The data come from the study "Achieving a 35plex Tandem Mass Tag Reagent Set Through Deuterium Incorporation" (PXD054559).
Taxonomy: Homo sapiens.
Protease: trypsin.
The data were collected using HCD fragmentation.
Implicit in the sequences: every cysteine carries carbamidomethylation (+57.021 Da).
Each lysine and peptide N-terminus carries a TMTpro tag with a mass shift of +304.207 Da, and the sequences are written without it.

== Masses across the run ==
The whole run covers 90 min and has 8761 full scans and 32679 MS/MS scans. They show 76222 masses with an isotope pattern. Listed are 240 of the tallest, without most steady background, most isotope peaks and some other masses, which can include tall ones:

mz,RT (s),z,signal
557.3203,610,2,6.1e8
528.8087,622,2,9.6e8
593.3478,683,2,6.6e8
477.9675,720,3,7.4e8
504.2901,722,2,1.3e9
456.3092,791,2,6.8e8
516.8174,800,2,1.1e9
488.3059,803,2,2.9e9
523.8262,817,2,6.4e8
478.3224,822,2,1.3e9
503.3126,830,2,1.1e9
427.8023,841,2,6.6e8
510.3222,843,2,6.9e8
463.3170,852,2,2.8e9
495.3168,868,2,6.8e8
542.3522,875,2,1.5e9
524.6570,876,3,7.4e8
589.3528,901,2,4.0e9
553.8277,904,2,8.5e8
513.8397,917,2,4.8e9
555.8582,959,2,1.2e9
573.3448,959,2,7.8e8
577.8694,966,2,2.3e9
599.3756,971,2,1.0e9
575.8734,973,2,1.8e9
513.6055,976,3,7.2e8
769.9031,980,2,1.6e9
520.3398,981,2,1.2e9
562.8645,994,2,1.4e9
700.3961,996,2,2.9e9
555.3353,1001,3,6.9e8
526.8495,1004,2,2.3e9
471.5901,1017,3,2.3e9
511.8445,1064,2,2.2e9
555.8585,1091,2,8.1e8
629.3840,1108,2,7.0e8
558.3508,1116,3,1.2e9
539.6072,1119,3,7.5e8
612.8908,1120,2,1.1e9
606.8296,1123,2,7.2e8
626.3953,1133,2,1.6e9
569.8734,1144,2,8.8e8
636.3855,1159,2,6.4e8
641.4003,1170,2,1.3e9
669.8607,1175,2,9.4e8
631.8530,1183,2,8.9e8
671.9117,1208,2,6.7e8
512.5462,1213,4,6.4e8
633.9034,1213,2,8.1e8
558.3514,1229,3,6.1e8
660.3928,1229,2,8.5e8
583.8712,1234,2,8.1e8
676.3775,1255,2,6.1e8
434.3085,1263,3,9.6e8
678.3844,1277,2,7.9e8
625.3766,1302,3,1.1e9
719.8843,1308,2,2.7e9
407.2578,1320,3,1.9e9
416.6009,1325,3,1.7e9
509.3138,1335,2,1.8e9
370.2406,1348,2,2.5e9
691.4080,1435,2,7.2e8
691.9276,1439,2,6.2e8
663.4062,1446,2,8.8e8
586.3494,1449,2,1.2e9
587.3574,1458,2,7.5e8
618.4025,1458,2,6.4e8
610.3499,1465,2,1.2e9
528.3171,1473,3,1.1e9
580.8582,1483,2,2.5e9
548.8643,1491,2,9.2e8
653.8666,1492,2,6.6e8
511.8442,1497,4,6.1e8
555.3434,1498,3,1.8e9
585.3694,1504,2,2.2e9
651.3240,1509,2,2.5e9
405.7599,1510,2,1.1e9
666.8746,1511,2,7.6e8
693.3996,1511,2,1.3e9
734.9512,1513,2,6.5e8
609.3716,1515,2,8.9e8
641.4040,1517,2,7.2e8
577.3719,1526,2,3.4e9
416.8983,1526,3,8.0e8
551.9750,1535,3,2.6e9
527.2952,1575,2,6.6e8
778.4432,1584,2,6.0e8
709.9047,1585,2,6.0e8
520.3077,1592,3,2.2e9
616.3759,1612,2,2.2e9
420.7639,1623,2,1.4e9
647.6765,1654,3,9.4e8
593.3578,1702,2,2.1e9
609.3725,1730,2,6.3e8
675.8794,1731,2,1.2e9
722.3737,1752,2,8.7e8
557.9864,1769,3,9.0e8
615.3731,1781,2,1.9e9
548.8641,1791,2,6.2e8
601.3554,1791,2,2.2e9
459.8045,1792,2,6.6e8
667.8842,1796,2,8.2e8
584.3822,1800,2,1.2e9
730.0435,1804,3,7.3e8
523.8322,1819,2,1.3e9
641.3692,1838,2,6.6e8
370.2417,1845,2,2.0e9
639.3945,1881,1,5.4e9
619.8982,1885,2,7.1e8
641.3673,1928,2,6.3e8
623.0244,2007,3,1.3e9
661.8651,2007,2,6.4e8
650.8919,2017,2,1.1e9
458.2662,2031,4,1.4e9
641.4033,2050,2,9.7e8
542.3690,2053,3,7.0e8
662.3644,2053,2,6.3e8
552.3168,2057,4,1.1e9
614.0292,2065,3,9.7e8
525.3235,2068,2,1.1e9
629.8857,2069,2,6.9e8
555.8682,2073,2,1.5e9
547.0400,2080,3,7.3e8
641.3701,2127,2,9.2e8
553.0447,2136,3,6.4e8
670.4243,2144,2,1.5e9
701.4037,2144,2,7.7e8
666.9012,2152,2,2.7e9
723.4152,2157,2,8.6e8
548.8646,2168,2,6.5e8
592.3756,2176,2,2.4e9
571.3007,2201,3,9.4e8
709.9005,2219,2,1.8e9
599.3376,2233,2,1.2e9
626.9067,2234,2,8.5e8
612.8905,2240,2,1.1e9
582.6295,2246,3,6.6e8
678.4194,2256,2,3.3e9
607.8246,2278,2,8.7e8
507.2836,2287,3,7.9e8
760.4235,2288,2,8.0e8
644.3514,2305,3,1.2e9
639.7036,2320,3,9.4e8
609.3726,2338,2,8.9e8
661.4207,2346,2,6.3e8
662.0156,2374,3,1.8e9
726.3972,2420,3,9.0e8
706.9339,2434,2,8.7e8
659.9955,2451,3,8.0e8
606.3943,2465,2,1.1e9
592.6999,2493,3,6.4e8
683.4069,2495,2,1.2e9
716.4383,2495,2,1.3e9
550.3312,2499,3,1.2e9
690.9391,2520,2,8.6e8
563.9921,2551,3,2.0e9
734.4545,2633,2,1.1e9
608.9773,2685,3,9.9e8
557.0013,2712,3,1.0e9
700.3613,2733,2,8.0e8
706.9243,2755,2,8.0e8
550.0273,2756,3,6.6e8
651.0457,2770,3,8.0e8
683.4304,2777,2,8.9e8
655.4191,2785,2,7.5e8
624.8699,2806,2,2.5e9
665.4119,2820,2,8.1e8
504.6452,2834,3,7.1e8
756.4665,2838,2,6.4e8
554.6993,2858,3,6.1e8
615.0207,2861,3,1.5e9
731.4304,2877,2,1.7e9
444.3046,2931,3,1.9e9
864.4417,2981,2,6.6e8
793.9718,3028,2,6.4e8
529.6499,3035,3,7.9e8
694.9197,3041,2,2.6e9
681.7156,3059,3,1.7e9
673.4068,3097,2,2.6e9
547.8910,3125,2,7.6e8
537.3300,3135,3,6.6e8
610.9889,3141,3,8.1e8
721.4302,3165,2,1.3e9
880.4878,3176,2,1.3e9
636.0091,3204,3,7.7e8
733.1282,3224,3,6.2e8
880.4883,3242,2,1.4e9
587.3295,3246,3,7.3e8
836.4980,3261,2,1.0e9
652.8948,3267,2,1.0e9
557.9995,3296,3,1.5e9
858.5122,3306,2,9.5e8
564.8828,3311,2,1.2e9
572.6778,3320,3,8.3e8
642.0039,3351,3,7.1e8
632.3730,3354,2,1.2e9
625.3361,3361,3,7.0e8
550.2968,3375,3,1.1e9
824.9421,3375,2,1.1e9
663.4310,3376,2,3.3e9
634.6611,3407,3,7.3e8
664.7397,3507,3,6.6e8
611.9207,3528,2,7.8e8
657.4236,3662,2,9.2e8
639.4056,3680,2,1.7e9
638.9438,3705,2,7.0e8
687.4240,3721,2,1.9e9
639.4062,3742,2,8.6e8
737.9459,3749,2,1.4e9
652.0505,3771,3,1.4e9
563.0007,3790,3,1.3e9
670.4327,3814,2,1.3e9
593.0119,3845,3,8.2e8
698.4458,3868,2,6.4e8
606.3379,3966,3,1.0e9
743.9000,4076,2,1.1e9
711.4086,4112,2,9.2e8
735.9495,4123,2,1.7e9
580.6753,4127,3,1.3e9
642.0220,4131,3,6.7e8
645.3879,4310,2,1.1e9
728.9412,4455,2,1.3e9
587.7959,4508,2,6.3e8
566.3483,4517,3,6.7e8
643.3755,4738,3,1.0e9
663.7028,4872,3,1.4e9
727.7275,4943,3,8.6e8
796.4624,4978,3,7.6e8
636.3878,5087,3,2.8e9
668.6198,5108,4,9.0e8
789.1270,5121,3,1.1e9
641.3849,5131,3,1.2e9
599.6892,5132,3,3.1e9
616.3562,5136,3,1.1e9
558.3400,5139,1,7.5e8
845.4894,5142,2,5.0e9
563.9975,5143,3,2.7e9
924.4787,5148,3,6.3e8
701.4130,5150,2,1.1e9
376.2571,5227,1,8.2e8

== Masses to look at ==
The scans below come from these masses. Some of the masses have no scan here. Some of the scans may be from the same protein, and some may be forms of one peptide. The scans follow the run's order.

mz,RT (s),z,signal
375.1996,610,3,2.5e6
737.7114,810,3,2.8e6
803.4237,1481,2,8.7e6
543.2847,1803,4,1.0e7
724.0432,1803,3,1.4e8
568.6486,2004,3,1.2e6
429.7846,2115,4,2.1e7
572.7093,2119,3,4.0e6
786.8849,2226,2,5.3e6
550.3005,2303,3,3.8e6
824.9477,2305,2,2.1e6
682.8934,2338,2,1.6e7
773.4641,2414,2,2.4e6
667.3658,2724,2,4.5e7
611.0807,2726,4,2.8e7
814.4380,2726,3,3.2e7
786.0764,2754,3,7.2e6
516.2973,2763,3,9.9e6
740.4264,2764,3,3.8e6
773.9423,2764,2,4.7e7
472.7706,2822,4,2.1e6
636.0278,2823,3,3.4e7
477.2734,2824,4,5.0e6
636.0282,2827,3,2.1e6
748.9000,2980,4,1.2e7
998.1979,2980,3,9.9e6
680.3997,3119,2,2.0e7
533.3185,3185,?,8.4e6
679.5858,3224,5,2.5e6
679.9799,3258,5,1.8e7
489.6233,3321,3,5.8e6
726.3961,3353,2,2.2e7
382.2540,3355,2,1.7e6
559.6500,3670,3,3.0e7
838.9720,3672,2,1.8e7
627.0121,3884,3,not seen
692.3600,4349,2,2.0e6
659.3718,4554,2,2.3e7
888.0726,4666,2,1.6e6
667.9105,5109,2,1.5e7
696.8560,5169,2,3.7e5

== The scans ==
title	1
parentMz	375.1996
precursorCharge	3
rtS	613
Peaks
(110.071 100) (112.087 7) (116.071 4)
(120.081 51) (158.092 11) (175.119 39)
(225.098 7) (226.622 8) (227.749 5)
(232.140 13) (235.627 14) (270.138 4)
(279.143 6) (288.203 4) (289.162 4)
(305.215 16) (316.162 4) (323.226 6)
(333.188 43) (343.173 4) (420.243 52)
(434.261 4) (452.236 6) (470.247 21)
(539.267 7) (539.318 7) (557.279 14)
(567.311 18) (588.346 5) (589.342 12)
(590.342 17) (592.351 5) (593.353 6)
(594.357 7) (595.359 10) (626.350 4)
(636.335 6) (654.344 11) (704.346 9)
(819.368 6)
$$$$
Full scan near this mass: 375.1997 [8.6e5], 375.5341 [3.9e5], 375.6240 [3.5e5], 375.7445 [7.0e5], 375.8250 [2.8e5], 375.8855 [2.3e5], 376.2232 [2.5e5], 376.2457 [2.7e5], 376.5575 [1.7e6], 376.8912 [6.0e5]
First choice: DFSHTGR - high
Source protein: DNA replication licensing factor MCM4 (MCM4, P33991)
Peak labels: 110.071 [immonium H] | 112.087 [immonium R-NH3] | 120.081 [immonium F] | 158.092 [y1-NH3] | 175.119 [y1] | 225.098 [int. SH] | 226.622 [y4-H2O 2+] | 232.140 [y2] | 235.627 [y4 2+] | 270.138 [y5-H2O 2+] | 279.143 [y5 2+] | 305.215 [tag ion] | 316.162 [y3-NH3] | 333.188 [y3] | 420.243 [b1] | 452.236 [y4-H2O] | 470.247 [y4] | 539.267 [y5-H2O] | 539.318 [a2] | 557.279 [y5] | 567.311 [b2] | 626.350 [a3] | 636.335 [b3-H2O] | 654.344 [b3] | 704.346 [y6]

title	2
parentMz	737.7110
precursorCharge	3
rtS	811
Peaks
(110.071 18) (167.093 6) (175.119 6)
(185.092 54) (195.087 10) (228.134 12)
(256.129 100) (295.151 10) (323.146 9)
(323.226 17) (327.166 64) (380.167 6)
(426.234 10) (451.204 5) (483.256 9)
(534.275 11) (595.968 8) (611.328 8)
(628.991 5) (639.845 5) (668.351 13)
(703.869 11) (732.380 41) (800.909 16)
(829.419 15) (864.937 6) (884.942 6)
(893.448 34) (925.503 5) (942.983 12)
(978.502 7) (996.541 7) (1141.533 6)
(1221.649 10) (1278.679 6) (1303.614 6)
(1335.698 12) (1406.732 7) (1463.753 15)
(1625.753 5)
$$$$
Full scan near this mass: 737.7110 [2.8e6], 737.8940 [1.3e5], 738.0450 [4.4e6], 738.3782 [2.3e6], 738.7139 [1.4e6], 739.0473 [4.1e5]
First choice: not identified

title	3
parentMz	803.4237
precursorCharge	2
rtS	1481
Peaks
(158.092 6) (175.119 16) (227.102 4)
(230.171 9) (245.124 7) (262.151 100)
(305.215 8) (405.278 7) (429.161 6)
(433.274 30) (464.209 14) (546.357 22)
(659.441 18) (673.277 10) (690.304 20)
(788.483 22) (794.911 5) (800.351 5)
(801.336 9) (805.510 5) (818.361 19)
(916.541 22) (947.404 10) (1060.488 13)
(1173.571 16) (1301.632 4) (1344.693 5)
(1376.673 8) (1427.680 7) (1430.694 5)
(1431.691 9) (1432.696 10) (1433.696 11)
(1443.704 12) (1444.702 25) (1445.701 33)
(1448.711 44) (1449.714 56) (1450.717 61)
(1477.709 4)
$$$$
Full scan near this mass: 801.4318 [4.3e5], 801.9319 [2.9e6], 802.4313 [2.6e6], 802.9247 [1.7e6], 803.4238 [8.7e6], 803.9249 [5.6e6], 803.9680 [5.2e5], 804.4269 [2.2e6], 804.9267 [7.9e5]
First choice: QLLEQPESDSR - high
Source protein: Utrophin (UTRN, P46939)
Peak labels: 158.092 [y1-NH3] | 175.119 [y1] | 227.102 [int. PE] | 245.124 [y2-NH3] | 262.151 [y2] | 305.215 [tag ion] | 405.278 [a1] | 429.161 [int. PESD] | 433.274 [b1] | 464.209 [y4] | 546.357 [b2] | 659.441 [b3] | 673.277 [y6-NH3] | 690.304 [y6] | 788.483 [b4] | 794.911 [precursor-NH3 2+] | 800.351 [y7-H2O] | 801.336 [y7-NH3] | 818.361 [y7] | 916.541 [b5] | 947.404 [y8] | 1060.488 [y9] | 1173.571 [y10] | 1344.693 [b9]

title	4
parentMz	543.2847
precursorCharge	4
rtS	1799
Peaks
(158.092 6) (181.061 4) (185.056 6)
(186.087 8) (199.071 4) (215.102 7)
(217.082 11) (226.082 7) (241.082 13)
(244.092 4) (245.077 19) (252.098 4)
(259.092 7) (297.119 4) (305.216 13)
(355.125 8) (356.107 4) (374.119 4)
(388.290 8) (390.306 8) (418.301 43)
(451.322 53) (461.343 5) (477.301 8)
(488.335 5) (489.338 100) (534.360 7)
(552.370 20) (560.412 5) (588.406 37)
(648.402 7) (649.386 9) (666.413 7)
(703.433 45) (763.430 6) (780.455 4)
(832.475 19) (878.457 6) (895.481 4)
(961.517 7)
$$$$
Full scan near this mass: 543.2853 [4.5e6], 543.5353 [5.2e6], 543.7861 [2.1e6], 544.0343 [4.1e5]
First choice: LAVDEEENADNNTK - high
Source protein: Transferrin receptor protein 1 (TFRC, P02786)
Peak labels: 158.092 [int. NA-CO] | 186.087 [int. NA] | 215.102 [int. VD] | 217.082 [int. DE-CO] | 226.082 [int. EN-H2O] | 241.082 [int. EE-H2O] | 244.092 [int. EN] | 245.077 [int. DE] | 259.092 [int. EE] | 305.216 [tag ion] | 356.107 [int. DEE-H2O] | 374.119 [int. DEE] | 390.306 [a1] | 418.301 [b1] | 451.322 [y1] | 461.343 [a2] | 489.338 [b2] | 534.360 [y2-H2O] | 552.370 [y2] | 560.412 [a3] | 588.406 [b3] | 648.402 [y3-H2O] | 649.386 [y3-NH3] | 666.413 [y3] | 703.433 [b4] | 763.430 [y4-NH3] | 780.455 [y4] | 832.475 [b5] | 878.457 [y5-NH3] | 895.481 [y5] | 961.517 [b6]

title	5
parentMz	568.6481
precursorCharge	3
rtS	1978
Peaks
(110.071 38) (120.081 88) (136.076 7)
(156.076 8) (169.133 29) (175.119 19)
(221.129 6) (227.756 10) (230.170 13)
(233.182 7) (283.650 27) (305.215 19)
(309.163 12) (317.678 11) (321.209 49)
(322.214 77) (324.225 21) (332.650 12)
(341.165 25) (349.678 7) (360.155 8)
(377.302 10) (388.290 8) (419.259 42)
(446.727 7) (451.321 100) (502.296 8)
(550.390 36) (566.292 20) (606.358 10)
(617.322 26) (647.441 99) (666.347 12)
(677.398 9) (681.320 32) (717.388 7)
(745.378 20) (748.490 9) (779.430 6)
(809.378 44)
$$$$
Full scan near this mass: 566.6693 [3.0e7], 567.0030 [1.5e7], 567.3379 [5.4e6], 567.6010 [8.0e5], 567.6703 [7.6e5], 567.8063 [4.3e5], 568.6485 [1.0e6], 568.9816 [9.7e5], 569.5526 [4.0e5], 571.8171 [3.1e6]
First choice: NM[Oxidation]DQFTPVK - high
Source protein: F-actin-capping protein subunit alpha-1 (CAPZA1, P52907)
Peak labels: 120.081 [immonium F] | 305.215 [tag ion] | 324.225 [y3 2+] | 419.259 [b1] | 451.321 [y1] | 502.296 [b2-CH4SO] | 550.390 [y2] | 566.292 [b2] | 617.322 [b3-CH4SO] | 647.441 [y3] | 681.320 [b3] | 745.378 [b4-CH4SO] | 748.490 [y4] | 809.378 [b4]

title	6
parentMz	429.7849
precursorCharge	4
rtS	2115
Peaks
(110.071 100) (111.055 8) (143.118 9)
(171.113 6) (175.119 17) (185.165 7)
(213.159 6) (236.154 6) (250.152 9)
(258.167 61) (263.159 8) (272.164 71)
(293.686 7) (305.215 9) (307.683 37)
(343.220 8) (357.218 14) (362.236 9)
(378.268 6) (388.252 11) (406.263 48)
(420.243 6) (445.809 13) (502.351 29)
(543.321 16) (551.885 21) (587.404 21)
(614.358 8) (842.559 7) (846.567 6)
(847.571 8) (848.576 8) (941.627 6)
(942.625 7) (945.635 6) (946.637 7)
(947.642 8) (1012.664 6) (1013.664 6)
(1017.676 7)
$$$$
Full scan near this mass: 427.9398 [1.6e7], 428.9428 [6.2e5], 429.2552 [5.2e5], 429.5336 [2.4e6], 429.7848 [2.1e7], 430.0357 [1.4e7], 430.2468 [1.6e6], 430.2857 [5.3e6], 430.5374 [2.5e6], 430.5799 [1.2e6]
First choice: THAVLVALKR - high
Source protein: Proteasome subunit alpha type-1 (PSMA1, P25786)
Peak labels: 110.071 [immonium H] | 143.118 [int. AV-CO] | 171.113 [int. AV] | 175.119 [y1] | 185.165 [int. VL-CO] | 213.159 [int. VL] | 263.159 [b2-H2O 2+] | 272.164 [b2 2+] | 305.215 [tag ion] | 307.683 [b3 2+] | 357.218 [b4 2+] | 378.268 [a1] | 406.263 [b1] | 445.809 [y5 2+] | 502.351 [y6 2+] | 543.321 [b2] | 551.885 [y7 2+] | 587.404 [y8 2+] | 614.358 [b3]

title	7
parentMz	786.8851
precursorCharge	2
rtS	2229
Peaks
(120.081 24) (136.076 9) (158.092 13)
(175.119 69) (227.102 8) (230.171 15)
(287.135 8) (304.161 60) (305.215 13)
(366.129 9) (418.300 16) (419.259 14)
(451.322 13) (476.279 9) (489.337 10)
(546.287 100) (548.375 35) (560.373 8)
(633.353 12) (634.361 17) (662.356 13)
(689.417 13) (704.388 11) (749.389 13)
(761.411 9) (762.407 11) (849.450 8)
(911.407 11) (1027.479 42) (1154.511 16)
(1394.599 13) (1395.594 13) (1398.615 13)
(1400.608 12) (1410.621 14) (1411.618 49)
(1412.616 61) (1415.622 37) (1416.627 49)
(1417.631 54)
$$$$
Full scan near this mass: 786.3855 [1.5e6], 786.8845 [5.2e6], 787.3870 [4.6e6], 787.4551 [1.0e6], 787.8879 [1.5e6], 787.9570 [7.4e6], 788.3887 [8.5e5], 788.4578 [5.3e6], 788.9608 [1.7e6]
First choice: NGWSYDIEER - high
Source protein: NADH dehydrogenase [ubiquinone] iron-sulfur protein 4, mitochondrial (NDUFS4, O43181)
Peak labels: 136.076 [immonium Y] | 158.092 [y1-NH3] | 175.119 [y1] | 287.135 [y2-NH3] | 304.161 [y2] | 305.215 [tag ion] | 366.129 [int. SYD] | 419.259 [b1] | 476.279 [b2] | 546.287 [y4] | 634.361 [a3] | 662.356 [b3] | 749.389 [b4] | 911.407 [y7] | 1027.479 [b6] | 1154.511 [y9]

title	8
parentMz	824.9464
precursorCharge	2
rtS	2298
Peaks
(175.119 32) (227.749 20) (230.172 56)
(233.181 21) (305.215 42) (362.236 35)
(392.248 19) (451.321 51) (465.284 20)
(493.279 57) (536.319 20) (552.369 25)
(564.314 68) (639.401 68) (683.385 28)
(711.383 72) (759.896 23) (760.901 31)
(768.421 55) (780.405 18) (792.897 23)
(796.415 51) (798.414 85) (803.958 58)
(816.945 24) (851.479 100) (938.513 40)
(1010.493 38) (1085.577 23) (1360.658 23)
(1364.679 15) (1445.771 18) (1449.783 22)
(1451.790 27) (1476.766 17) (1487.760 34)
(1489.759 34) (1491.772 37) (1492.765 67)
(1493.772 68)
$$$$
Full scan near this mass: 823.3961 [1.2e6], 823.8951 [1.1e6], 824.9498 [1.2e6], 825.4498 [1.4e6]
First choice: GMAFSPDSTK - high
Source protein: Intraflagellar transport protein 172 homolog (IFT172, Q9UG01)
Peak labels: 305.215 [tag ion] | 362.236 [b1] | 451.321 [y1] | 465.284 [a2] | 493.279 [b2] | 536.319 [a3] | 552.369 [y2] | 564.314 [b3] | 639.401 [y3] | 683.385 [a4] | 711.383 [b4] | 780.405 [b5-H2O] | 798.414 [b5] | 851.479 [y5] | 938.513 [y6] | 1010.493 [b7] | 1085.577 [y7]

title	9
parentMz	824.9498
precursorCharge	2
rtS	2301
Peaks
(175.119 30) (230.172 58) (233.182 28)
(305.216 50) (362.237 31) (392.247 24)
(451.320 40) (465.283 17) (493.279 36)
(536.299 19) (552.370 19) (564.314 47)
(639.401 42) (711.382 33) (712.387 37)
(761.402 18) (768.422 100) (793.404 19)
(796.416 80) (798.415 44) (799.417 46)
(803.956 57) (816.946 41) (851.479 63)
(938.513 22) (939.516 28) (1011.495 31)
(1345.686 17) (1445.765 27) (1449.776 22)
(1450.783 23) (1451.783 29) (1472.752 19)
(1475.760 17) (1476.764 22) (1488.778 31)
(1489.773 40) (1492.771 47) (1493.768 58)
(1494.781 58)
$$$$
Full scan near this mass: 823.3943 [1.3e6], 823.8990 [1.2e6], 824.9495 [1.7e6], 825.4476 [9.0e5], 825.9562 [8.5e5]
The same precursor as scan 8 and at about the same time. Shared peaks include that scan's b3, b4, b5, y1, y2, y3, y5 and y6.
First choice: GMAFSPDSTK - high
Source protein: Intraflagellar transport protein 172 homolog (IFT172, Q9UG01)
Peak labels: 305.216 [tag ion] | 362.237 [b1] | 451.320 [y1] | 465.283 [a2] | 493.279 [b2] | 552.370 [y2] | 564.314 [b3] | 639.401 [y3] | 711.382 [b4] | 798.415 [b5] | 851.479 [y5] | 938.513 [y6]

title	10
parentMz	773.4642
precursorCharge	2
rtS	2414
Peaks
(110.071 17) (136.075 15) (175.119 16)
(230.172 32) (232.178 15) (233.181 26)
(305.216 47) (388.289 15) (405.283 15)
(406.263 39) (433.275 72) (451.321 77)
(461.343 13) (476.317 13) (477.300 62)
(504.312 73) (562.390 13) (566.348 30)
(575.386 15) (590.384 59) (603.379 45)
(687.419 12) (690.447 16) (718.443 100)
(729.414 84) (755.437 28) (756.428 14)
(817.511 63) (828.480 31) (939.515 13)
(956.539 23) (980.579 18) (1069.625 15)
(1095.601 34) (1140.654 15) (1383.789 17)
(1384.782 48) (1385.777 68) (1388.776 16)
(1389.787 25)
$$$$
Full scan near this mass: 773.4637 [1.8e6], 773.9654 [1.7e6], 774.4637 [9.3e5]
First choice: TALQVYDK - high
Source protein: Ectonucleoside triphosphate diphosphohydrolase 4 (ENTPD4, Q9Y227)
Peak labels: 136.075 [immonium Y] | 305.216 [tag ion] | 406.263 [b1] | 451.321 [y1] | 477.300 [b2] | 562.390 [a3] | 566.348 [y2] | 590.384 [b3] | 690.447 [a4] | 718.443 [b4] | 729.414 [y3] | 817.511 [b5] | 828.480 [y4] | 939.515 [y5-NH3] | 956.539 [y5] | 980.579 [b6] | 1069.625 [y6] | 1095.601 [b7] | 1140.654 [y7]

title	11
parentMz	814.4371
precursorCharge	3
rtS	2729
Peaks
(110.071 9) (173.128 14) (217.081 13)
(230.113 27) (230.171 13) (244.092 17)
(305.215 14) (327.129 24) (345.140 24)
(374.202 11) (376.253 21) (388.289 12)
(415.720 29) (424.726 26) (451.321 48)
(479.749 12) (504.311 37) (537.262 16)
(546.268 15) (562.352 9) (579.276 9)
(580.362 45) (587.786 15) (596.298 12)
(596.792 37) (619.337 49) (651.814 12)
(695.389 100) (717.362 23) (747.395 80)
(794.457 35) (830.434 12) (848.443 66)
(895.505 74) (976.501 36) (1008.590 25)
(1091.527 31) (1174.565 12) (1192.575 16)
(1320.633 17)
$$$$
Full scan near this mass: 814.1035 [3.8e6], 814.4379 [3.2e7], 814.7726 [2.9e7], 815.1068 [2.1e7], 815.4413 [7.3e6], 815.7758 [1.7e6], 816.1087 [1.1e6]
First choice: AQDQTQDTQLITVDEK - high
Source protein: NADH dehydrogenase [ubiquinone] iron-sulfur protein 4, mitochondrial (NDUFS4, O43181)
Peak labels: 217.081 [int. DT] | 230.113 [int. QT] | 244.092 [int. QD] | 305.215 [tag ion] | 327.129 [int. DQT-H2O] | 345.140 [int. DQT] | 376.253 [b1] | 451.321 [y1] | 504.311 [b2] | 562.352 [y2-H2O] | 580.362 [y2] | 619.337 [b3] | 695.389 [y3] | 747.395 [b4] | 794.457 [y4] | 830.434 [b5-H2O] | 848.443 [b5] | 895.505 [y5] | 976.501 [b6] | 1008.590 [y6] | 1091.527 [b7] | 1174.565 [b8-H2O] | 1192.575 [b8] | 1320.633 [b9]

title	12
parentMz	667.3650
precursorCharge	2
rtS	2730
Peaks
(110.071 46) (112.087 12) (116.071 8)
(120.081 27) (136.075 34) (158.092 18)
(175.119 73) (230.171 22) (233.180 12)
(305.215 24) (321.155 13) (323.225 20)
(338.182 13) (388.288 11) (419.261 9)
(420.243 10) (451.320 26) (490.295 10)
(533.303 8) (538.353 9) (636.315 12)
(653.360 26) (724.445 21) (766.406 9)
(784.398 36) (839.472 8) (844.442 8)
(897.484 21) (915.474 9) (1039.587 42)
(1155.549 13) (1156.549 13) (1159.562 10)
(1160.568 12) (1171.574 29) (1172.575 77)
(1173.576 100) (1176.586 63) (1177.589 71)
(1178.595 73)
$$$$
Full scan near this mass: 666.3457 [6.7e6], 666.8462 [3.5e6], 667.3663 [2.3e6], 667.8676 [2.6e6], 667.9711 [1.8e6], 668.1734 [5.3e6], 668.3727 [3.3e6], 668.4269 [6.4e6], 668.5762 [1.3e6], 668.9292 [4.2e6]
First choice: NAYMLVYR - high
Source protein: Ubiquitin carboxyl-terminal hydrolase 48 (USP48, Q86UV5)
Peak labels: 112.087 [immonium R-NH3] | 136.075 [immonium Y] | 158.092 [y1-NH3] | 175.119 [y1] | 305.215 [tag ion] | 321.155 [y2-NH3] | 338.182 [y2] | 419.261 [b1] | 490.295 [b2] | 533.303 [y4-NH3] | 653.360 [b3] | 784.398 [b4] | 844.442 [y6] | 897.484 [b5] | 915.474 [y7]

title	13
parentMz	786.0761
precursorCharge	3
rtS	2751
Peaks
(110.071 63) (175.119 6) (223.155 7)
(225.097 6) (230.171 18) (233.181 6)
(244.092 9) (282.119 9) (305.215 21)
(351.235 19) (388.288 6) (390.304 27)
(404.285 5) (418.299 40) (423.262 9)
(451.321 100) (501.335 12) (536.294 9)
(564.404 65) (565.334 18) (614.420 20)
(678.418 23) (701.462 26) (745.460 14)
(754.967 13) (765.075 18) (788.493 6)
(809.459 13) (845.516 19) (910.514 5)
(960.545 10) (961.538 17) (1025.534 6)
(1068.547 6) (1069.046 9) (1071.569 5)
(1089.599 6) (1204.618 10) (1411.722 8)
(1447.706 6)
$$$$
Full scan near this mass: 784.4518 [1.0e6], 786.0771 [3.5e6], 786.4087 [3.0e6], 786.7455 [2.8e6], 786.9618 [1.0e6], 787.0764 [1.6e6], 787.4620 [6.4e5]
First choice: IM[Oxidation]IMTDQDQDGSHIK - high
Source protein: DNA topoisomerase 2-alpha (TOP2A, P11388) (or a close relative)
Peak labels: 110.071 [immonium H] | 225.097 [int. SH] | 244.092 [int. DQ] | 282.119 [int. GSH] | 305.215 [tag ion] | 351.235 [y3 2+] | 390.304 [a1] | 418.299 [b1] | 423.262 [y5 2+] | 451.321 [y1] | 501.335 [b2-CH4SO] | 536.294 [y7-NH3 2+] | 564.404 [y2] | 565.334 [b2] | 614.420 [b3-CH4SO] | 678.418 [b3] | 701.462 [y3] | 745.460 [b4-CH4SO] | 788.493 [y4] | 809.459 [b4] | 845.516 [y5] | 910.514 [b5] | 960.545 [y6] | 961.538 [b6-CH4SO] | 1025.534 [b6] | 1071.569 [y7-NH3] | 1089.599 [b7-CH4SO] | 1204.618 [b8-CH4SO] | 1447.706 [b10-CH4SO]

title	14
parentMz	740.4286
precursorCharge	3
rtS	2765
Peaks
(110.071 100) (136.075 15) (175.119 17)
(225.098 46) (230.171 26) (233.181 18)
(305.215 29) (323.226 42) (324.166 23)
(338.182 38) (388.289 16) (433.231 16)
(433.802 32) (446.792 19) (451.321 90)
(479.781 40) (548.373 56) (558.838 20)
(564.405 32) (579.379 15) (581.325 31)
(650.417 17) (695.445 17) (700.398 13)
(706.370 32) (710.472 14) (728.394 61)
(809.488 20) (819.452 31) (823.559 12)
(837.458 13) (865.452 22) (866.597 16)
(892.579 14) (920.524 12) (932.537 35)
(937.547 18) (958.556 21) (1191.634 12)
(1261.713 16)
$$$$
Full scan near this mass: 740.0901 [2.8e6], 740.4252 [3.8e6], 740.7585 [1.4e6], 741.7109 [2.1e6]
First choice: unidentified

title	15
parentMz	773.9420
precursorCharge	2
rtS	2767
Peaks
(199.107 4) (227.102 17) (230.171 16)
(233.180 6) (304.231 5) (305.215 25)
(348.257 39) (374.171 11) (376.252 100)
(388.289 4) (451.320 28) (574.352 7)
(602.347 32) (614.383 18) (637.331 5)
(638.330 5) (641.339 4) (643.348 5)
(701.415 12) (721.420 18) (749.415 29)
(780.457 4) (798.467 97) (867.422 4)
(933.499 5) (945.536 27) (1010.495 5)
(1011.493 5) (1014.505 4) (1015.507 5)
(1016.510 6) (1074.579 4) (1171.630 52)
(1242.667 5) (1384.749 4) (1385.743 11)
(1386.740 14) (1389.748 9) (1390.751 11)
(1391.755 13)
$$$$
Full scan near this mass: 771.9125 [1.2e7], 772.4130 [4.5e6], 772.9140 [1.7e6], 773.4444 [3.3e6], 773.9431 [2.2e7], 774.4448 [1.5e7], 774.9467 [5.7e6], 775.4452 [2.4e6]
First choice: APEFPSYK - high
Source protein: Ubiquitin carboxyl-terminal hydrolase 48 (USP48, Q86UV5)
Peak labels: 199.107 [int. PE-CO] | 227.102 [int. PE] | 305.215 [tag ion] | 348.257 [a1] | 374.171 [int. PEF] | 376.252 [b1] | 451.320 [y1] | 574.352 [a3] | 602.347 [b3] | 614.383 [y2] | 701.415 [y3] | 721.420 [a4] | 749.415 [b4] | 780.457 [y4-H2O] | 798.467 [y4] | 933.499 [b6] | 945.536 [y5] | 1074.579 [y6] | 1171.630 [y7]

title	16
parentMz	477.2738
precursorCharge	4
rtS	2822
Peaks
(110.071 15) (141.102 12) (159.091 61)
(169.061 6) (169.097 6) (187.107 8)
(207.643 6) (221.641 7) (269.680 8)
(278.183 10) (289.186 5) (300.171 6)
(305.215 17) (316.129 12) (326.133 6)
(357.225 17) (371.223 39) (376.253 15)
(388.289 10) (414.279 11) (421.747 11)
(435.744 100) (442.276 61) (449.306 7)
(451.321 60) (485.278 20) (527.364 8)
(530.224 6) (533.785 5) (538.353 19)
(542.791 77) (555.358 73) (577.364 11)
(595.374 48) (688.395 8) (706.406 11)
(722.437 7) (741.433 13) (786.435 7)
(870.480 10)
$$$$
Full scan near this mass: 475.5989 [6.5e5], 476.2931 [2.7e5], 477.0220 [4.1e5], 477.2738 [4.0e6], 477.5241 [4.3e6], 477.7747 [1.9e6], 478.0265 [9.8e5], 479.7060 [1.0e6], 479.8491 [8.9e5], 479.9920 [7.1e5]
First choice: HLWEVDVQGSK - high
Source protein: Argininosuccinate lyase (ASL, P04424)
Peak labels: 110.071 [immonium H] | 159.091 [immonium W] | 221.641 [b1 2+] | 269.680 [y2 2+] | 278.183 [b2 2+] | 289.186 [y3-H2O 2+] | 300.171 [int. LW] | 305.215 [tag ion] | 316.129 [int. WE] | 371.223 [b3 2+] | 414.279 [a1] | 435.744 [b4 2+] | 442.276 [b1] | 451.321 [y1] | 485.278 [b5 2+] | 527.364 [a2] | 530.224 [int. WEVD] | 533.785 [b6-H2O 2+] | 538.353 [y2] | 542.791 [b6 2+] | 555.358 [b2] | 577.364 [y3-H2O] | 595.374 [y3] | 706.406 [y4-NH3] | 741.433 [b3] | 870.480 [b4]

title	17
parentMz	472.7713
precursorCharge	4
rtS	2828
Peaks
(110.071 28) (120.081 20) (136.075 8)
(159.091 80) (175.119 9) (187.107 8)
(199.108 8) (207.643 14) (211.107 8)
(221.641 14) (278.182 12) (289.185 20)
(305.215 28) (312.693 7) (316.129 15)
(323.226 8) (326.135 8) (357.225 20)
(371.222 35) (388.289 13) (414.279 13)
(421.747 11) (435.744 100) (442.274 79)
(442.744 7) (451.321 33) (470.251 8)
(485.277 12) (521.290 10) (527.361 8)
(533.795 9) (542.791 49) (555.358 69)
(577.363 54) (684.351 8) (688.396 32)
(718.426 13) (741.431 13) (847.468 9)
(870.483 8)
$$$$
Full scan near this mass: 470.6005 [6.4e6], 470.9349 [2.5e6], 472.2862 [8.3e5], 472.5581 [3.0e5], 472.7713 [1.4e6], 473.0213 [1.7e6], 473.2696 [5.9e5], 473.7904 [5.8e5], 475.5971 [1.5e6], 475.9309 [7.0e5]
Relative to scan 16, this peptide measures about 18.01 Da lighter. Shared peaks include that scan's b2 2+, b3, b3 2+, b4, b4 2+, b5 2+, b6 2+ and y1. Shifted by that mass: scan 16's y3 to 577.363.
First choice: HLWEVDVQGS[Dehydrated]K - fairly high
Source protein: Argininosuccinate lyase (ASL, P04424)
Peak labels: 110.071 [immonium H] | 159.091 [immonium W] | 221.641 [b1 2+] | 278.182 [b2 2+] | 289.185 [y3 2+] | 305.215 [tag ion] | 316.129 [int. WE] | 371.222 [b3 2+] | 414.279 [a1] | 435.744 [b4 2+] | 442.274 [b1] | 451.321 [y1] | 485.277 [b5 2+] | 527.361 [a2] | 542.791 [b6 2+] | 555.358 [b2] | 577.363 [y3] | 688.396 [y4-NH3] | 741.431 [b3] | 870.483 [b4]

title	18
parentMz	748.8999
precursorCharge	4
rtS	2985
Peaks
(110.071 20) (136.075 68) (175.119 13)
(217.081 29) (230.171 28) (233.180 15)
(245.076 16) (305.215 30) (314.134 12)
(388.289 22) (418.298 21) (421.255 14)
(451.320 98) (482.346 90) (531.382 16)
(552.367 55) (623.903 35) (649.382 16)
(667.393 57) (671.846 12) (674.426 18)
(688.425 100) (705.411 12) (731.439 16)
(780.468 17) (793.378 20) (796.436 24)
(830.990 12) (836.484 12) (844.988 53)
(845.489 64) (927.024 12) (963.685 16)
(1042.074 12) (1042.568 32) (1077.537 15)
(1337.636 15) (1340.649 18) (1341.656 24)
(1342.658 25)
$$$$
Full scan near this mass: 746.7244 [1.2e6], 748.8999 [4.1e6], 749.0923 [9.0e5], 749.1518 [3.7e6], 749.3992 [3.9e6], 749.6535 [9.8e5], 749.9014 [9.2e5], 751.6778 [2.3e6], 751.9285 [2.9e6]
First choice: LLKPGEEPSEYTDEEDTK - high
Source protein: Membrane-associated progesterone receptor component 2 (PGRMC2, O15173)
Peak labels: 136.075 [immonium Y] | 217.081 [int. SE] | 245.076 [int. DE] | 305.215 [tag ion] | 314.134 [int. EPS] | 418.298 [b1] | 451.320 [y1] | 482.346 [b3 2+] | 531.382 [b2] | 552.367 [y2] | 623.903 [b6 2+] | 649.382 [y3-H2O] | 667.393 [y3] | 688.425 [b7 2+] | 780.468 [b9 2+] | 796.436 [y4] | 844.988 [b10 2+] | 845.489 [b10 2+ M+1] | 963.685 [b3]

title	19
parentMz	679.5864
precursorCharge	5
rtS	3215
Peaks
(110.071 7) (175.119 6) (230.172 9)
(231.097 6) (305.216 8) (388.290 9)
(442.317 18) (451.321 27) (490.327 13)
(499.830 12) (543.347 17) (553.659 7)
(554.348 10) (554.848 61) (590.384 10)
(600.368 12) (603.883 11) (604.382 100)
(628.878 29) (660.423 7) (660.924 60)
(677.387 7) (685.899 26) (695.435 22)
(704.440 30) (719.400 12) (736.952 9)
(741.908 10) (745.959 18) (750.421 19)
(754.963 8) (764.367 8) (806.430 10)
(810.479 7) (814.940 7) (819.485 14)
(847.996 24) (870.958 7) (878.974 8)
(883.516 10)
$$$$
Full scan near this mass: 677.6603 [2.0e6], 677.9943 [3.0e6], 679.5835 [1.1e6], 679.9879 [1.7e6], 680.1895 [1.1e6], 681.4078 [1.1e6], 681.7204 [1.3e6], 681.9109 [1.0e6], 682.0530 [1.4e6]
First choice: KLEEVLSTEGAEENGNSDKK - high
Source protein: Protein phosphatase 1G (PPM1G, O15355)
Peak labels: 231.097 [int. TE] | 305.216 [tag ion] | 442.317 [y2 2+] | 451.321 [y1] | 490.327 [b3 2+] | 499.830 [y3 2+] | 543.347 [y4 2+] | 554.848 [b4 2+] | 600.368 [y5 2+] | 604.382 [b5 2+] | 628.878 [y6 2+] | 660.924 [b6 2+] | 677.387 [y7-NH3 2+] | 685.899 [y7 2+] | 695.435 [b7-H2O 2+] | 704.440 [b7 2+] | 741.908 [y8-NH3 2+] | 745.959 [b8-H2O 2+] | 750.421 [y8 2+] | 754.963 [b8 2+] | 806.430 [y9-NH3 2+] | 810.479 [b9-H2O 2+] | 814.940 [y9 2+] | 819.485 [b9 2+] | 847.996 [b10 2+] | 878.974 [y11 2+] | 883.516 [b11 2+]

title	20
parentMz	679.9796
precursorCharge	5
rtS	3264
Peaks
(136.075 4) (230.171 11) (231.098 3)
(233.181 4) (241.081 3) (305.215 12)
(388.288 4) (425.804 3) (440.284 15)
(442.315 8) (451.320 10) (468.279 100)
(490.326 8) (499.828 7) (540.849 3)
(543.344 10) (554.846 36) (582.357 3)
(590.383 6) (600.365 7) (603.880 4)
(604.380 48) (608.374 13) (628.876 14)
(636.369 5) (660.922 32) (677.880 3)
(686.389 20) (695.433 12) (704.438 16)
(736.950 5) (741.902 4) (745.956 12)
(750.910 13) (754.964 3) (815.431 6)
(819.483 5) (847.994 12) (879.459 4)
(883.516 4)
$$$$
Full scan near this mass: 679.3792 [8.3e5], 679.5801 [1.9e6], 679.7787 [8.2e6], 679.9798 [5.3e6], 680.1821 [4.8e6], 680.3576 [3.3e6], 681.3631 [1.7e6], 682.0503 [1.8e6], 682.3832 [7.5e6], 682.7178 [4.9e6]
First choice: KLEEVLSTEGAEEN[Deamidated]GNSDKK isolated at M+1 - fairly high
Source protein: Protein phosphatase 1G (PPM1G, O15355)
Peak labels: 231.098 [int. TE] | 305.215 [tag ion] | 425.804 [b2 2+] | 442.315 [y2 2+] | 451.320 [y1] | 490.326 [b3 2+] | 499.828 [y3 2+] | 543.344 [y4 2+] | 554.846 [b4 2+] | 600.365 [y5 2+] | 604.380 [b5 2+] | 628.876 [y6 2+] | 660.922 [b6 2+] | 677.880 [y7-NH3 2+] | 686.389 [y7 2+] | 695.433 [b7-H2O 2+] | 704.438 [b7 2+] | 741.902 [y8-H2O 2+] | 745.956 [b8-H2O 2+] | 750.910 [y8 2+] | 754.964 [b8 2+] | 815.431 [y9 2+] | 819.483 [b9 2+] | 847.994 [b10 2+] | 879.459 [y11 2+] | 883.516 [b11 2+]

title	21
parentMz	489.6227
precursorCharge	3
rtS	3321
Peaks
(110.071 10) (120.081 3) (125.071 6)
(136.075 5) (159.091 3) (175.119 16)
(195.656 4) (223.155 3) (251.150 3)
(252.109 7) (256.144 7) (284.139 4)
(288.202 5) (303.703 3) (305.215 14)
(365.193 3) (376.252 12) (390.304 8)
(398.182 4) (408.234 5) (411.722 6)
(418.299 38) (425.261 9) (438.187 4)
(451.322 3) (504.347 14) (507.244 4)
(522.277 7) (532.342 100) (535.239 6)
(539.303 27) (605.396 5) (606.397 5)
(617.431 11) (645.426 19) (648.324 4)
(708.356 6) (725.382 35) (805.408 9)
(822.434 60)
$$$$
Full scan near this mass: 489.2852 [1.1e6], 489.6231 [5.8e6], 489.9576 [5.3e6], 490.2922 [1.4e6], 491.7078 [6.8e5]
First choice: LNIPWNHIR - high
Source protein: L-aminoadipate-semialdehyde dehydrogenase-phosphopantetheinyl transferase (AASDHPPT, Q9NRN7)
Peak labels: 110.071 [immonium H] | 159.091 [immonium W] | 175.119 [y1] | 223.155 [int. HI-CO] | 251.150 [int. HI] | 252.109 [int. NH] | 256.144 [int. PW-CO] | 284.139 [int. PW] | 288.202 [y2] | 305.215 [tag ion] | 365.193 [int. NHI] | 390.304 [a1] | 398.182 [int. PWN] | 408.234 [y3-NH3] | 411.722 [y6 2+] | 418.299 [b1] | 425.261 [y3] | 438.187 [int. WNH] | 504.347 [a2] | 522.277 [y4-NH3] | 532.342 [b2] | 535.239 [int. PWNH] | 539.303 [y4] | 617.431 [a3] | 645.426 [b3] | 648.324 [int. PWNHI] | 708.356 [y5-NH3] | 725.382 [y5] | 805.408 [y6-NH3] | 822.434 [y6]

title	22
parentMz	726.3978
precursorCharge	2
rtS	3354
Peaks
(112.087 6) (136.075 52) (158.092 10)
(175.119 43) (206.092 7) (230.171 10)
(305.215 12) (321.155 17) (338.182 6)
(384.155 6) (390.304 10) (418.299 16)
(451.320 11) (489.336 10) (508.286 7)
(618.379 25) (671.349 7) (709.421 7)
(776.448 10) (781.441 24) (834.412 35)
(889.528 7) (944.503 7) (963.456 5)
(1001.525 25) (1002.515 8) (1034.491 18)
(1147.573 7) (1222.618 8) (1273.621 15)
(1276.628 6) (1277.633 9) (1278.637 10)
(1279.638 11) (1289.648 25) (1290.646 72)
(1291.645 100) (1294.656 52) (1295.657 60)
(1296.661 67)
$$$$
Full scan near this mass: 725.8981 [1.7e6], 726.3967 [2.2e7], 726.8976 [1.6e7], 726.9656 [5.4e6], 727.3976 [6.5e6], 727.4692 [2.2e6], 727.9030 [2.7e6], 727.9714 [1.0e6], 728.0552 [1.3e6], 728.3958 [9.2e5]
First choice: LAEYYGLYR - high
Source protein: Large ribosomal subunit protein mL38 (MRPL38, Q96DV4)
Peak labels: 112.087 [immonium R-NH3] | 136.075 [immonium Y] | 158.092 [y1-NH3] | 175.119 [y1] | 305.215 [tag ion] | 321.155 [y2-NH3] | 338.182 [y2] | 384.155 [int. YYG] | 390.304 [a1] | 418.299 [b1] | 489.336 [b2] | 508.286 [y4] | 618.379 [b3] | 671.349 [y5] | 781.441 [b4] | 834.412 [y6] | 944.503 [b5] | 963.456 [y7] | 1001.525 [b6] | 1034.491 [y8]

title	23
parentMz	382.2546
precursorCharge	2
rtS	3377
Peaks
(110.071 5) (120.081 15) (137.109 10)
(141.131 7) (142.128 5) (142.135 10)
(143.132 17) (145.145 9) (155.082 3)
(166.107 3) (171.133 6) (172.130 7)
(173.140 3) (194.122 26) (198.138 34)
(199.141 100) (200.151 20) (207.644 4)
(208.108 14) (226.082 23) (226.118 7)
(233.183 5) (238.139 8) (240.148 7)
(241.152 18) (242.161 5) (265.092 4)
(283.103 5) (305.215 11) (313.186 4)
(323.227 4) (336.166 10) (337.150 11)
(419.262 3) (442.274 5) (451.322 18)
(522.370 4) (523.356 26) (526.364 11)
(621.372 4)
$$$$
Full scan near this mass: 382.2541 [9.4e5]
First choice: no confident match

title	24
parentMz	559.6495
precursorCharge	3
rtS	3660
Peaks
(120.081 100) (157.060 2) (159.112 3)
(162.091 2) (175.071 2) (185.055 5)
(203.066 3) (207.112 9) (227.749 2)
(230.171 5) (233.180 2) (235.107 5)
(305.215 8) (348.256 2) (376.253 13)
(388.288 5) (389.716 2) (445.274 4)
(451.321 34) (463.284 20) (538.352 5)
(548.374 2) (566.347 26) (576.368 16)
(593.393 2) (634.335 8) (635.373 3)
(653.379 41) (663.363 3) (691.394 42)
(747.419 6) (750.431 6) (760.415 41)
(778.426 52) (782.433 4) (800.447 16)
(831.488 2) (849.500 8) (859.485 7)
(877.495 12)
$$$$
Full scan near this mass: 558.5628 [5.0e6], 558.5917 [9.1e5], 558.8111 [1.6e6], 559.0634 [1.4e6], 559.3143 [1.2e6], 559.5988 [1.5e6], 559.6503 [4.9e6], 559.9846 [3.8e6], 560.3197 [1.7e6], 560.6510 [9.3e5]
First choice: ASLDSVFSDK - high
Source protein: Lysine-specific demethylase RSBN1L (RSBN1L, Q6PCB5)
Peak labels: 120.081 [immonium F] | 175.071 [int. DS-CO] | 185.055 [int. DS-H2O] | 203.066 [int. DS] | 207.112 [int. FS-CO] | 235.107 [int. FS] | 305.215 [tag ion] | 348.256 [a1] | 376.253 [b1] | 445.274 [b2-H2O] | 451.321 [y1] | 463.284 [b2] | 548.374 [a3] | 566.347 [y2] | 576.368 [b3] | 635.373 [y3-H2O] | 653.379 [y3] | 691.394 [b4] | 750.431 [a5] | 760.415 [b5-H2O] | 778.426 [b5] | 782.433 [y4-H2O] | 800.447 [y4] | 849.500 [a6] | 859.485 [b6-H2O] | 877.495 [b6]

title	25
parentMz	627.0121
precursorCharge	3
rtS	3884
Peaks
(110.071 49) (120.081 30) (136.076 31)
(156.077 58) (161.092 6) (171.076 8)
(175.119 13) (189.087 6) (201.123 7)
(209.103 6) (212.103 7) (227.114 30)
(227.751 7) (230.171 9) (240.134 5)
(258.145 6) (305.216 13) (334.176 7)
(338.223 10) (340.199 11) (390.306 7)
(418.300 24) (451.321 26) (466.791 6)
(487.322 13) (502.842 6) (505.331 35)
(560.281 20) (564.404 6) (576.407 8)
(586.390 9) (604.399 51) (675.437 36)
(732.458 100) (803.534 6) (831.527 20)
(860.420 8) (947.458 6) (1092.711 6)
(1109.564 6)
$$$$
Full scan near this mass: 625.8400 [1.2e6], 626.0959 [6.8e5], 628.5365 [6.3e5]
First choice: ISVAGVTSSNVGYLAH - high
Source protein: Aspartate aminotransferase, mitochondrial (GOT2, P00505)
Peak labels: 110.071 [immonium H] | 136.076 [immonium Y] | 156.077 [y1] | 161.092 [int. TS-CO] | 171.076 [int. TS-H2O] | 189.087 [int. TS] | 201.123 [int. VT] | 209.103 [y2-H2O] | 227.114 [y2] | 240.134 [int. SVA-H2O] | 258.145 [int. SVA] | 305.216 [tag ion] | 334.176 [int. GYL] | 340.199 [y3] | 390.306 [a1] | 418.300 [b1] | 487.322 [b2-H2O] | 505.331 [b2] | 560.281 [y5] | 576.407 [a3] | 586.390 [b3-H2O] | 604.399 [b3] | 675.437 [b4] | 732.458 [b5] | 803.534 [a6] | 831.527 [b6] | 860.420 [y8] | 947.458 [y9]

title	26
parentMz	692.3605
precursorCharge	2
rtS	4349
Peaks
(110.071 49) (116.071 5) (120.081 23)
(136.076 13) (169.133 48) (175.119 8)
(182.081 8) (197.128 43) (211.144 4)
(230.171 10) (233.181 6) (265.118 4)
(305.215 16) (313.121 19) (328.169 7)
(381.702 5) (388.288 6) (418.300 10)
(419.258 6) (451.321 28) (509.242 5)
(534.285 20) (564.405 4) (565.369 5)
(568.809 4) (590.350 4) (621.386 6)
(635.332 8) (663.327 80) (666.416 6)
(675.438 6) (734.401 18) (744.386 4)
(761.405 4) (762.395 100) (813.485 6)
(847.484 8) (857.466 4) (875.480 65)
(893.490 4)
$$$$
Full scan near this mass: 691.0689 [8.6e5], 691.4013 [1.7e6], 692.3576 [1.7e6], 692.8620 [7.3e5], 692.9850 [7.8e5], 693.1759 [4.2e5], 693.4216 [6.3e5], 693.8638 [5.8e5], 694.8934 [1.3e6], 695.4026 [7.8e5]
First choice: NDEVLPVMY - high
Source protein: Smad nuclear-interacting protein 1 (SNIP1, Q8TAD8)
Peak labels: 136.076 [immonium Y] | 169.133 [int. PV-CO] | 182.081 [y1] | 197.128 [int. PV] | 211.144 [int. LP] | 305.215 [tag ion] | 313.121 [y2] | 328.169 [int. PVM] | 419.258 [b1] | 509.242 [y4] | 534.285 [b2] | 635.332 [a3] | 663.327 [b3] | 734.401 [a4] | 744.386 [b4-H2O] | 762.395 [b4] | 847.484 [a5] | 857.466 [b5-H2O] | 875.480 [b5]

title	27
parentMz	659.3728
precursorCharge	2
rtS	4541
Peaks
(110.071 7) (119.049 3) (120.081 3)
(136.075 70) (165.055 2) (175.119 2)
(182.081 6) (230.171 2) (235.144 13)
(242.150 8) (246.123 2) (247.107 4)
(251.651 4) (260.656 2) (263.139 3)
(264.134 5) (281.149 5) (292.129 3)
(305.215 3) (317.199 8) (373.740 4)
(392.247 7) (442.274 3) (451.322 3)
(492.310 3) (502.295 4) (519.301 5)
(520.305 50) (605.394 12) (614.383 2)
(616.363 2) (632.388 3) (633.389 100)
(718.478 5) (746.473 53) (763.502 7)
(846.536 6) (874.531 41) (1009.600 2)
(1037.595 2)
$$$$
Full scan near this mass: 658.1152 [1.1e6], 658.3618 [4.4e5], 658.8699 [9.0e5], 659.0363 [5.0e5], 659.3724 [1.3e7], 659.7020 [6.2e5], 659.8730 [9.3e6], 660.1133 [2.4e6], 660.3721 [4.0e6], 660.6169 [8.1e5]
First choice: SQLLQYVY - high
Source protein: DNA replication licensing factor MCM4 (MCM4, P33991)
Peak labels: 136.075 [immonium Y] | 182.081 [y1] | 242.150 [int. QL] | 263.139 [y2-H2O] | 264.134 [int. QY-CO] | 281.149 [y2] | 292.129 [int. QY] | 305.215 [tag ion] | 392.247 [b1] | 492.310 [a2] | 502.295 [b2-H2O] | 520.305 [b2] | 605.394 [a3] | 616.363 [b3-NH3] | 633.389 [b3] | 718.478 [a4] | 746.473 [b4] | 846.536 [a5] | 874.531 [b5] | 1009.600 [a6] | 1037.595 [b6]

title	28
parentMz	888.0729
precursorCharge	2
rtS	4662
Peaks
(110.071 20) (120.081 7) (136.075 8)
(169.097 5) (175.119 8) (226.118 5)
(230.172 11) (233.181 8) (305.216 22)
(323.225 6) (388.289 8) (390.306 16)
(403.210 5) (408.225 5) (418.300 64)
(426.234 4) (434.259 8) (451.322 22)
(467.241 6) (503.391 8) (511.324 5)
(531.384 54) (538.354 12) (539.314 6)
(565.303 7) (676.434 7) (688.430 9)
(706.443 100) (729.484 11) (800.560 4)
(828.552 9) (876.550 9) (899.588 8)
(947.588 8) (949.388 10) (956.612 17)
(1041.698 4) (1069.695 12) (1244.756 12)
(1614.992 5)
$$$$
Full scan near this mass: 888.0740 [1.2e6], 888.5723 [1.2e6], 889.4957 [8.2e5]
First choice: LLPTVAGIPASK - high
Source protein: Lethal(3)malignant brain tumor-like protein 3 (L3MBTL3, Q96JM7)
Peak labels: 169.097 [int. PA] | 305.216 [tag ion] | 390.306 [a1] | 418.300 [b1] | 426.234 [int. PTVAG] | 451.322 [y1] | 503.391 [a2] | 531.384 [b2] | 538.354 [y2] | 688.430 [y4-H2O] | 706.443 [y4] | 729.484 [b4] | 800.560 [a5] | 828.552 [b5] | 876.550 [y6] | 899.588 [b6] | 947.588 [y7] | 956.612 [b7] | 1041.698 [a8] | 1069.695 [b8] | 1244.756 [y10]

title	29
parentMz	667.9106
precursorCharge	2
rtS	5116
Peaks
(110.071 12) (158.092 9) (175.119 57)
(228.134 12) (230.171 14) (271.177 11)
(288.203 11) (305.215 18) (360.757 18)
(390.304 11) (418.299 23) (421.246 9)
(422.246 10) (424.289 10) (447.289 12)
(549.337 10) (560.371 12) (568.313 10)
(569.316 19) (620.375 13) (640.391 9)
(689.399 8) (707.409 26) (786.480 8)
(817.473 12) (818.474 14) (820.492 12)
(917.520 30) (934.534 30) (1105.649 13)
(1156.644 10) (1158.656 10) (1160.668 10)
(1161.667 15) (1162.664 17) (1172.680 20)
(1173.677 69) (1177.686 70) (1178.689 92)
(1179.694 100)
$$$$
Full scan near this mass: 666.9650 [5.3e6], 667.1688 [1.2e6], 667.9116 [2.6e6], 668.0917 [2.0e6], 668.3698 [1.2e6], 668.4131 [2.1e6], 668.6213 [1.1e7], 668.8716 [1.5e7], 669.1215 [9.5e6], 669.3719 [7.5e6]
First choice: IMASLNLLR - high
Source protein: Glomulin (GLMN, Q92990)
Peak labels: 158.092 [y1-NH3] | 175.119 [y1] | 271.177 [y2-NH3] | 288.203 [y2] | 305.215 [tag ion] | 390.304 [a1] | 418.299 [b1] | 549.337 [b2] | 620.375 [b3] | 689.399 [b4-H2O] | 707.409 [b4] | 786.480 [y7] | 820.492 [b5] | 917.520 [y8] | 934.534 [b6]

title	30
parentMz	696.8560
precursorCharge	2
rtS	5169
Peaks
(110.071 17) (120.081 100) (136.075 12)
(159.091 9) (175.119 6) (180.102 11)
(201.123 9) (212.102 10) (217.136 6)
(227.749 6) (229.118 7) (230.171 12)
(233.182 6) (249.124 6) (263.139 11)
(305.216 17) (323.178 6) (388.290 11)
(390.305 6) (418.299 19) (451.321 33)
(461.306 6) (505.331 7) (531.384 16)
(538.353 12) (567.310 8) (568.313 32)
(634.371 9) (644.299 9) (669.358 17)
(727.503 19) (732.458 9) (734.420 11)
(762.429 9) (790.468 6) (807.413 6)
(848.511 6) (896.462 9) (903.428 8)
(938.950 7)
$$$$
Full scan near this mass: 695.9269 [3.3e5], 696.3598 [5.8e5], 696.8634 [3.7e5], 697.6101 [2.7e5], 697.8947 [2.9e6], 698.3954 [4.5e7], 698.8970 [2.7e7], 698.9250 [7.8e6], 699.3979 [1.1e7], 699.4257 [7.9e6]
First choice: no reliable match

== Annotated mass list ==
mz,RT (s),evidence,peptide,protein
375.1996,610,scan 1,DFSHTGR,MCM4
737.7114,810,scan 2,unknown,-
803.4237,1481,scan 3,QLLEQPESDSR,UTRN
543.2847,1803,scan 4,LAVDEEENADNNTK,TFRC
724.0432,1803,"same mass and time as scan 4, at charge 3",LAVDEEENADNNTK,TFRC
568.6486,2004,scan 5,NM[Oxidation]DQFTPVK,CAPZA1
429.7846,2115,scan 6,THAVLVALKR,PSMA1
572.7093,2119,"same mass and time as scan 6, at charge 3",THAVLVALKR,PSMA1
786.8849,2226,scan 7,NGWSYDIEER,NDUFS4
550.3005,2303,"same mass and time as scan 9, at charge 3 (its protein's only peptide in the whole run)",GMAFSPDSTK,IFT172 (rests on one peptide)
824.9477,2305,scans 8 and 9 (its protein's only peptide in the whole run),GMAFSPDSTK,IFT172 (rests on one peptide)
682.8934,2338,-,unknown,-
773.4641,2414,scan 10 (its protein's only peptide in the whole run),TALQVYDK,ENTPD4 (rests on one peptide)
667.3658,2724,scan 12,NAYMLVYR,USP48
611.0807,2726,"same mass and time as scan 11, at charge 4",AQDQTQDTQLITVDEK,NDUFS4
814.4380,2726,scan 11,AQDQTQDTQLITVDEK,NDUFS4
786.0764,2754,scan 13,IM[Oxidation]IMTDQDQDGSHIK,TOP2A (or a close relative)
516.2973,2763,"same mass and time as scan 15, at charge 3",APEFPSYK,USP48
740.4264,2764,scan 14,unknown,-
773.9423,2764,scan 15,APEFPSYK,USP48
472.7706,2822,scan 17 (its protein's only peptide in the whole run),HLWEVDVQGS[Dehydrated]K,ASL (rests on one peptide)
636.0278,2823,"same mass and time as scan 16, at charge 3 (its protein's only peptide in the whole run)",HLWEVDVQGSK,ASL (rests on one peptide)
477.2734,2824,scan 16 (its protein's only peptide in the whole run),HLWEVDVQGSK,ASL (rests on one peptide)
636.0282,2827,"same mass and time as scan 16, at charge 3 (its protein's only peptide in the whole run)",HLWEVDVQGSK,ASL (rests on one peptide)
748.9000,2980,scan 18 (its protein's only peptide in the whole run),LLKPGEEPSEYTDEEDTK,PGRMC2 (rests on one peptide)
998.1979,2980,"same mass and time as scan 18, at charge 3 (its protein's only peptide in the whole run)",LLKPGEEPSEYTDEEDTK,PGRMC2 (rests on one peptide)
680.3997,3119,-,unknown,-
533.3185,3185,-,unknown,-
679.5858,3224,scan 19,KLEEVLSTEGAEENGNSDKK,PPM1G
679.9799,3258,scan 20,KLEEVLSTEGAEEN[Deamidated]GNSDKK isolated at M+1,PPM1G
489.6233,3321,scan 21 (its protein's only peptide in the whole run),LNIPWNHIR,AASDHPPT (rests on one peptide)
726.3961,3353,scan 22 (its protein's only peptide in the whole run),LAEYYGLYR,MRPL38 (rests on one peptide)
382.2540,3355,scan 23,unknown,-
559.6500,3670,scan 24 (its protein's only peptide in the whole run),ASLDSVFSDK,RSBN1L (rests on one peptide)
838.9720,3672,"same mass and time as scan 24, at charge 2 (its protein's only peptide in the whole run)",ASLDSVFSDK,RSBN1L (rests on one peptide)
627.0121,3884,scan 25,ISVAGVTSSNVGYLAH,GOT2
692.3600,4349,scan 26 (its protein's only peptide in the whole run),NDEVLPVMY,SNIP1 (rests on one peptide)
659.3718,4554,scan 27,SQLLQYVY,MCM4
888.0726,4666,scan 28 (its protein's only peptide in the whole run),LLPTVAGIPASK,L3MBTL3 (rests on one peptide)
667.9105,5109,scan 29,IMASLNLLR,GLMN
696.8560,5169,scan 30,unknown,-

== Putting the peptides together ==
- Scans 1 and 27: 2 peptides of DNA replication licensing factor MCM4 (MCM4, P33991). These scans cover residues 491-497 and 517-524 of its 863 residues.
- Scans 7 and 11: 2 peptides of NADH dehydrogenase [ubiquinone] iron-sulfur protein 4, mitochondrial (NDUFS4, O43181). These scans cover residues 43-58 and 141-150 of its 175 residues.
- Scans 12 and 15: 2 peptides of Ubiquitin carboxyl-terminal hydrolase 48 (USP48, Q86UV5). These scans cover residues 412-419 and 682-689 of its 1035 residues.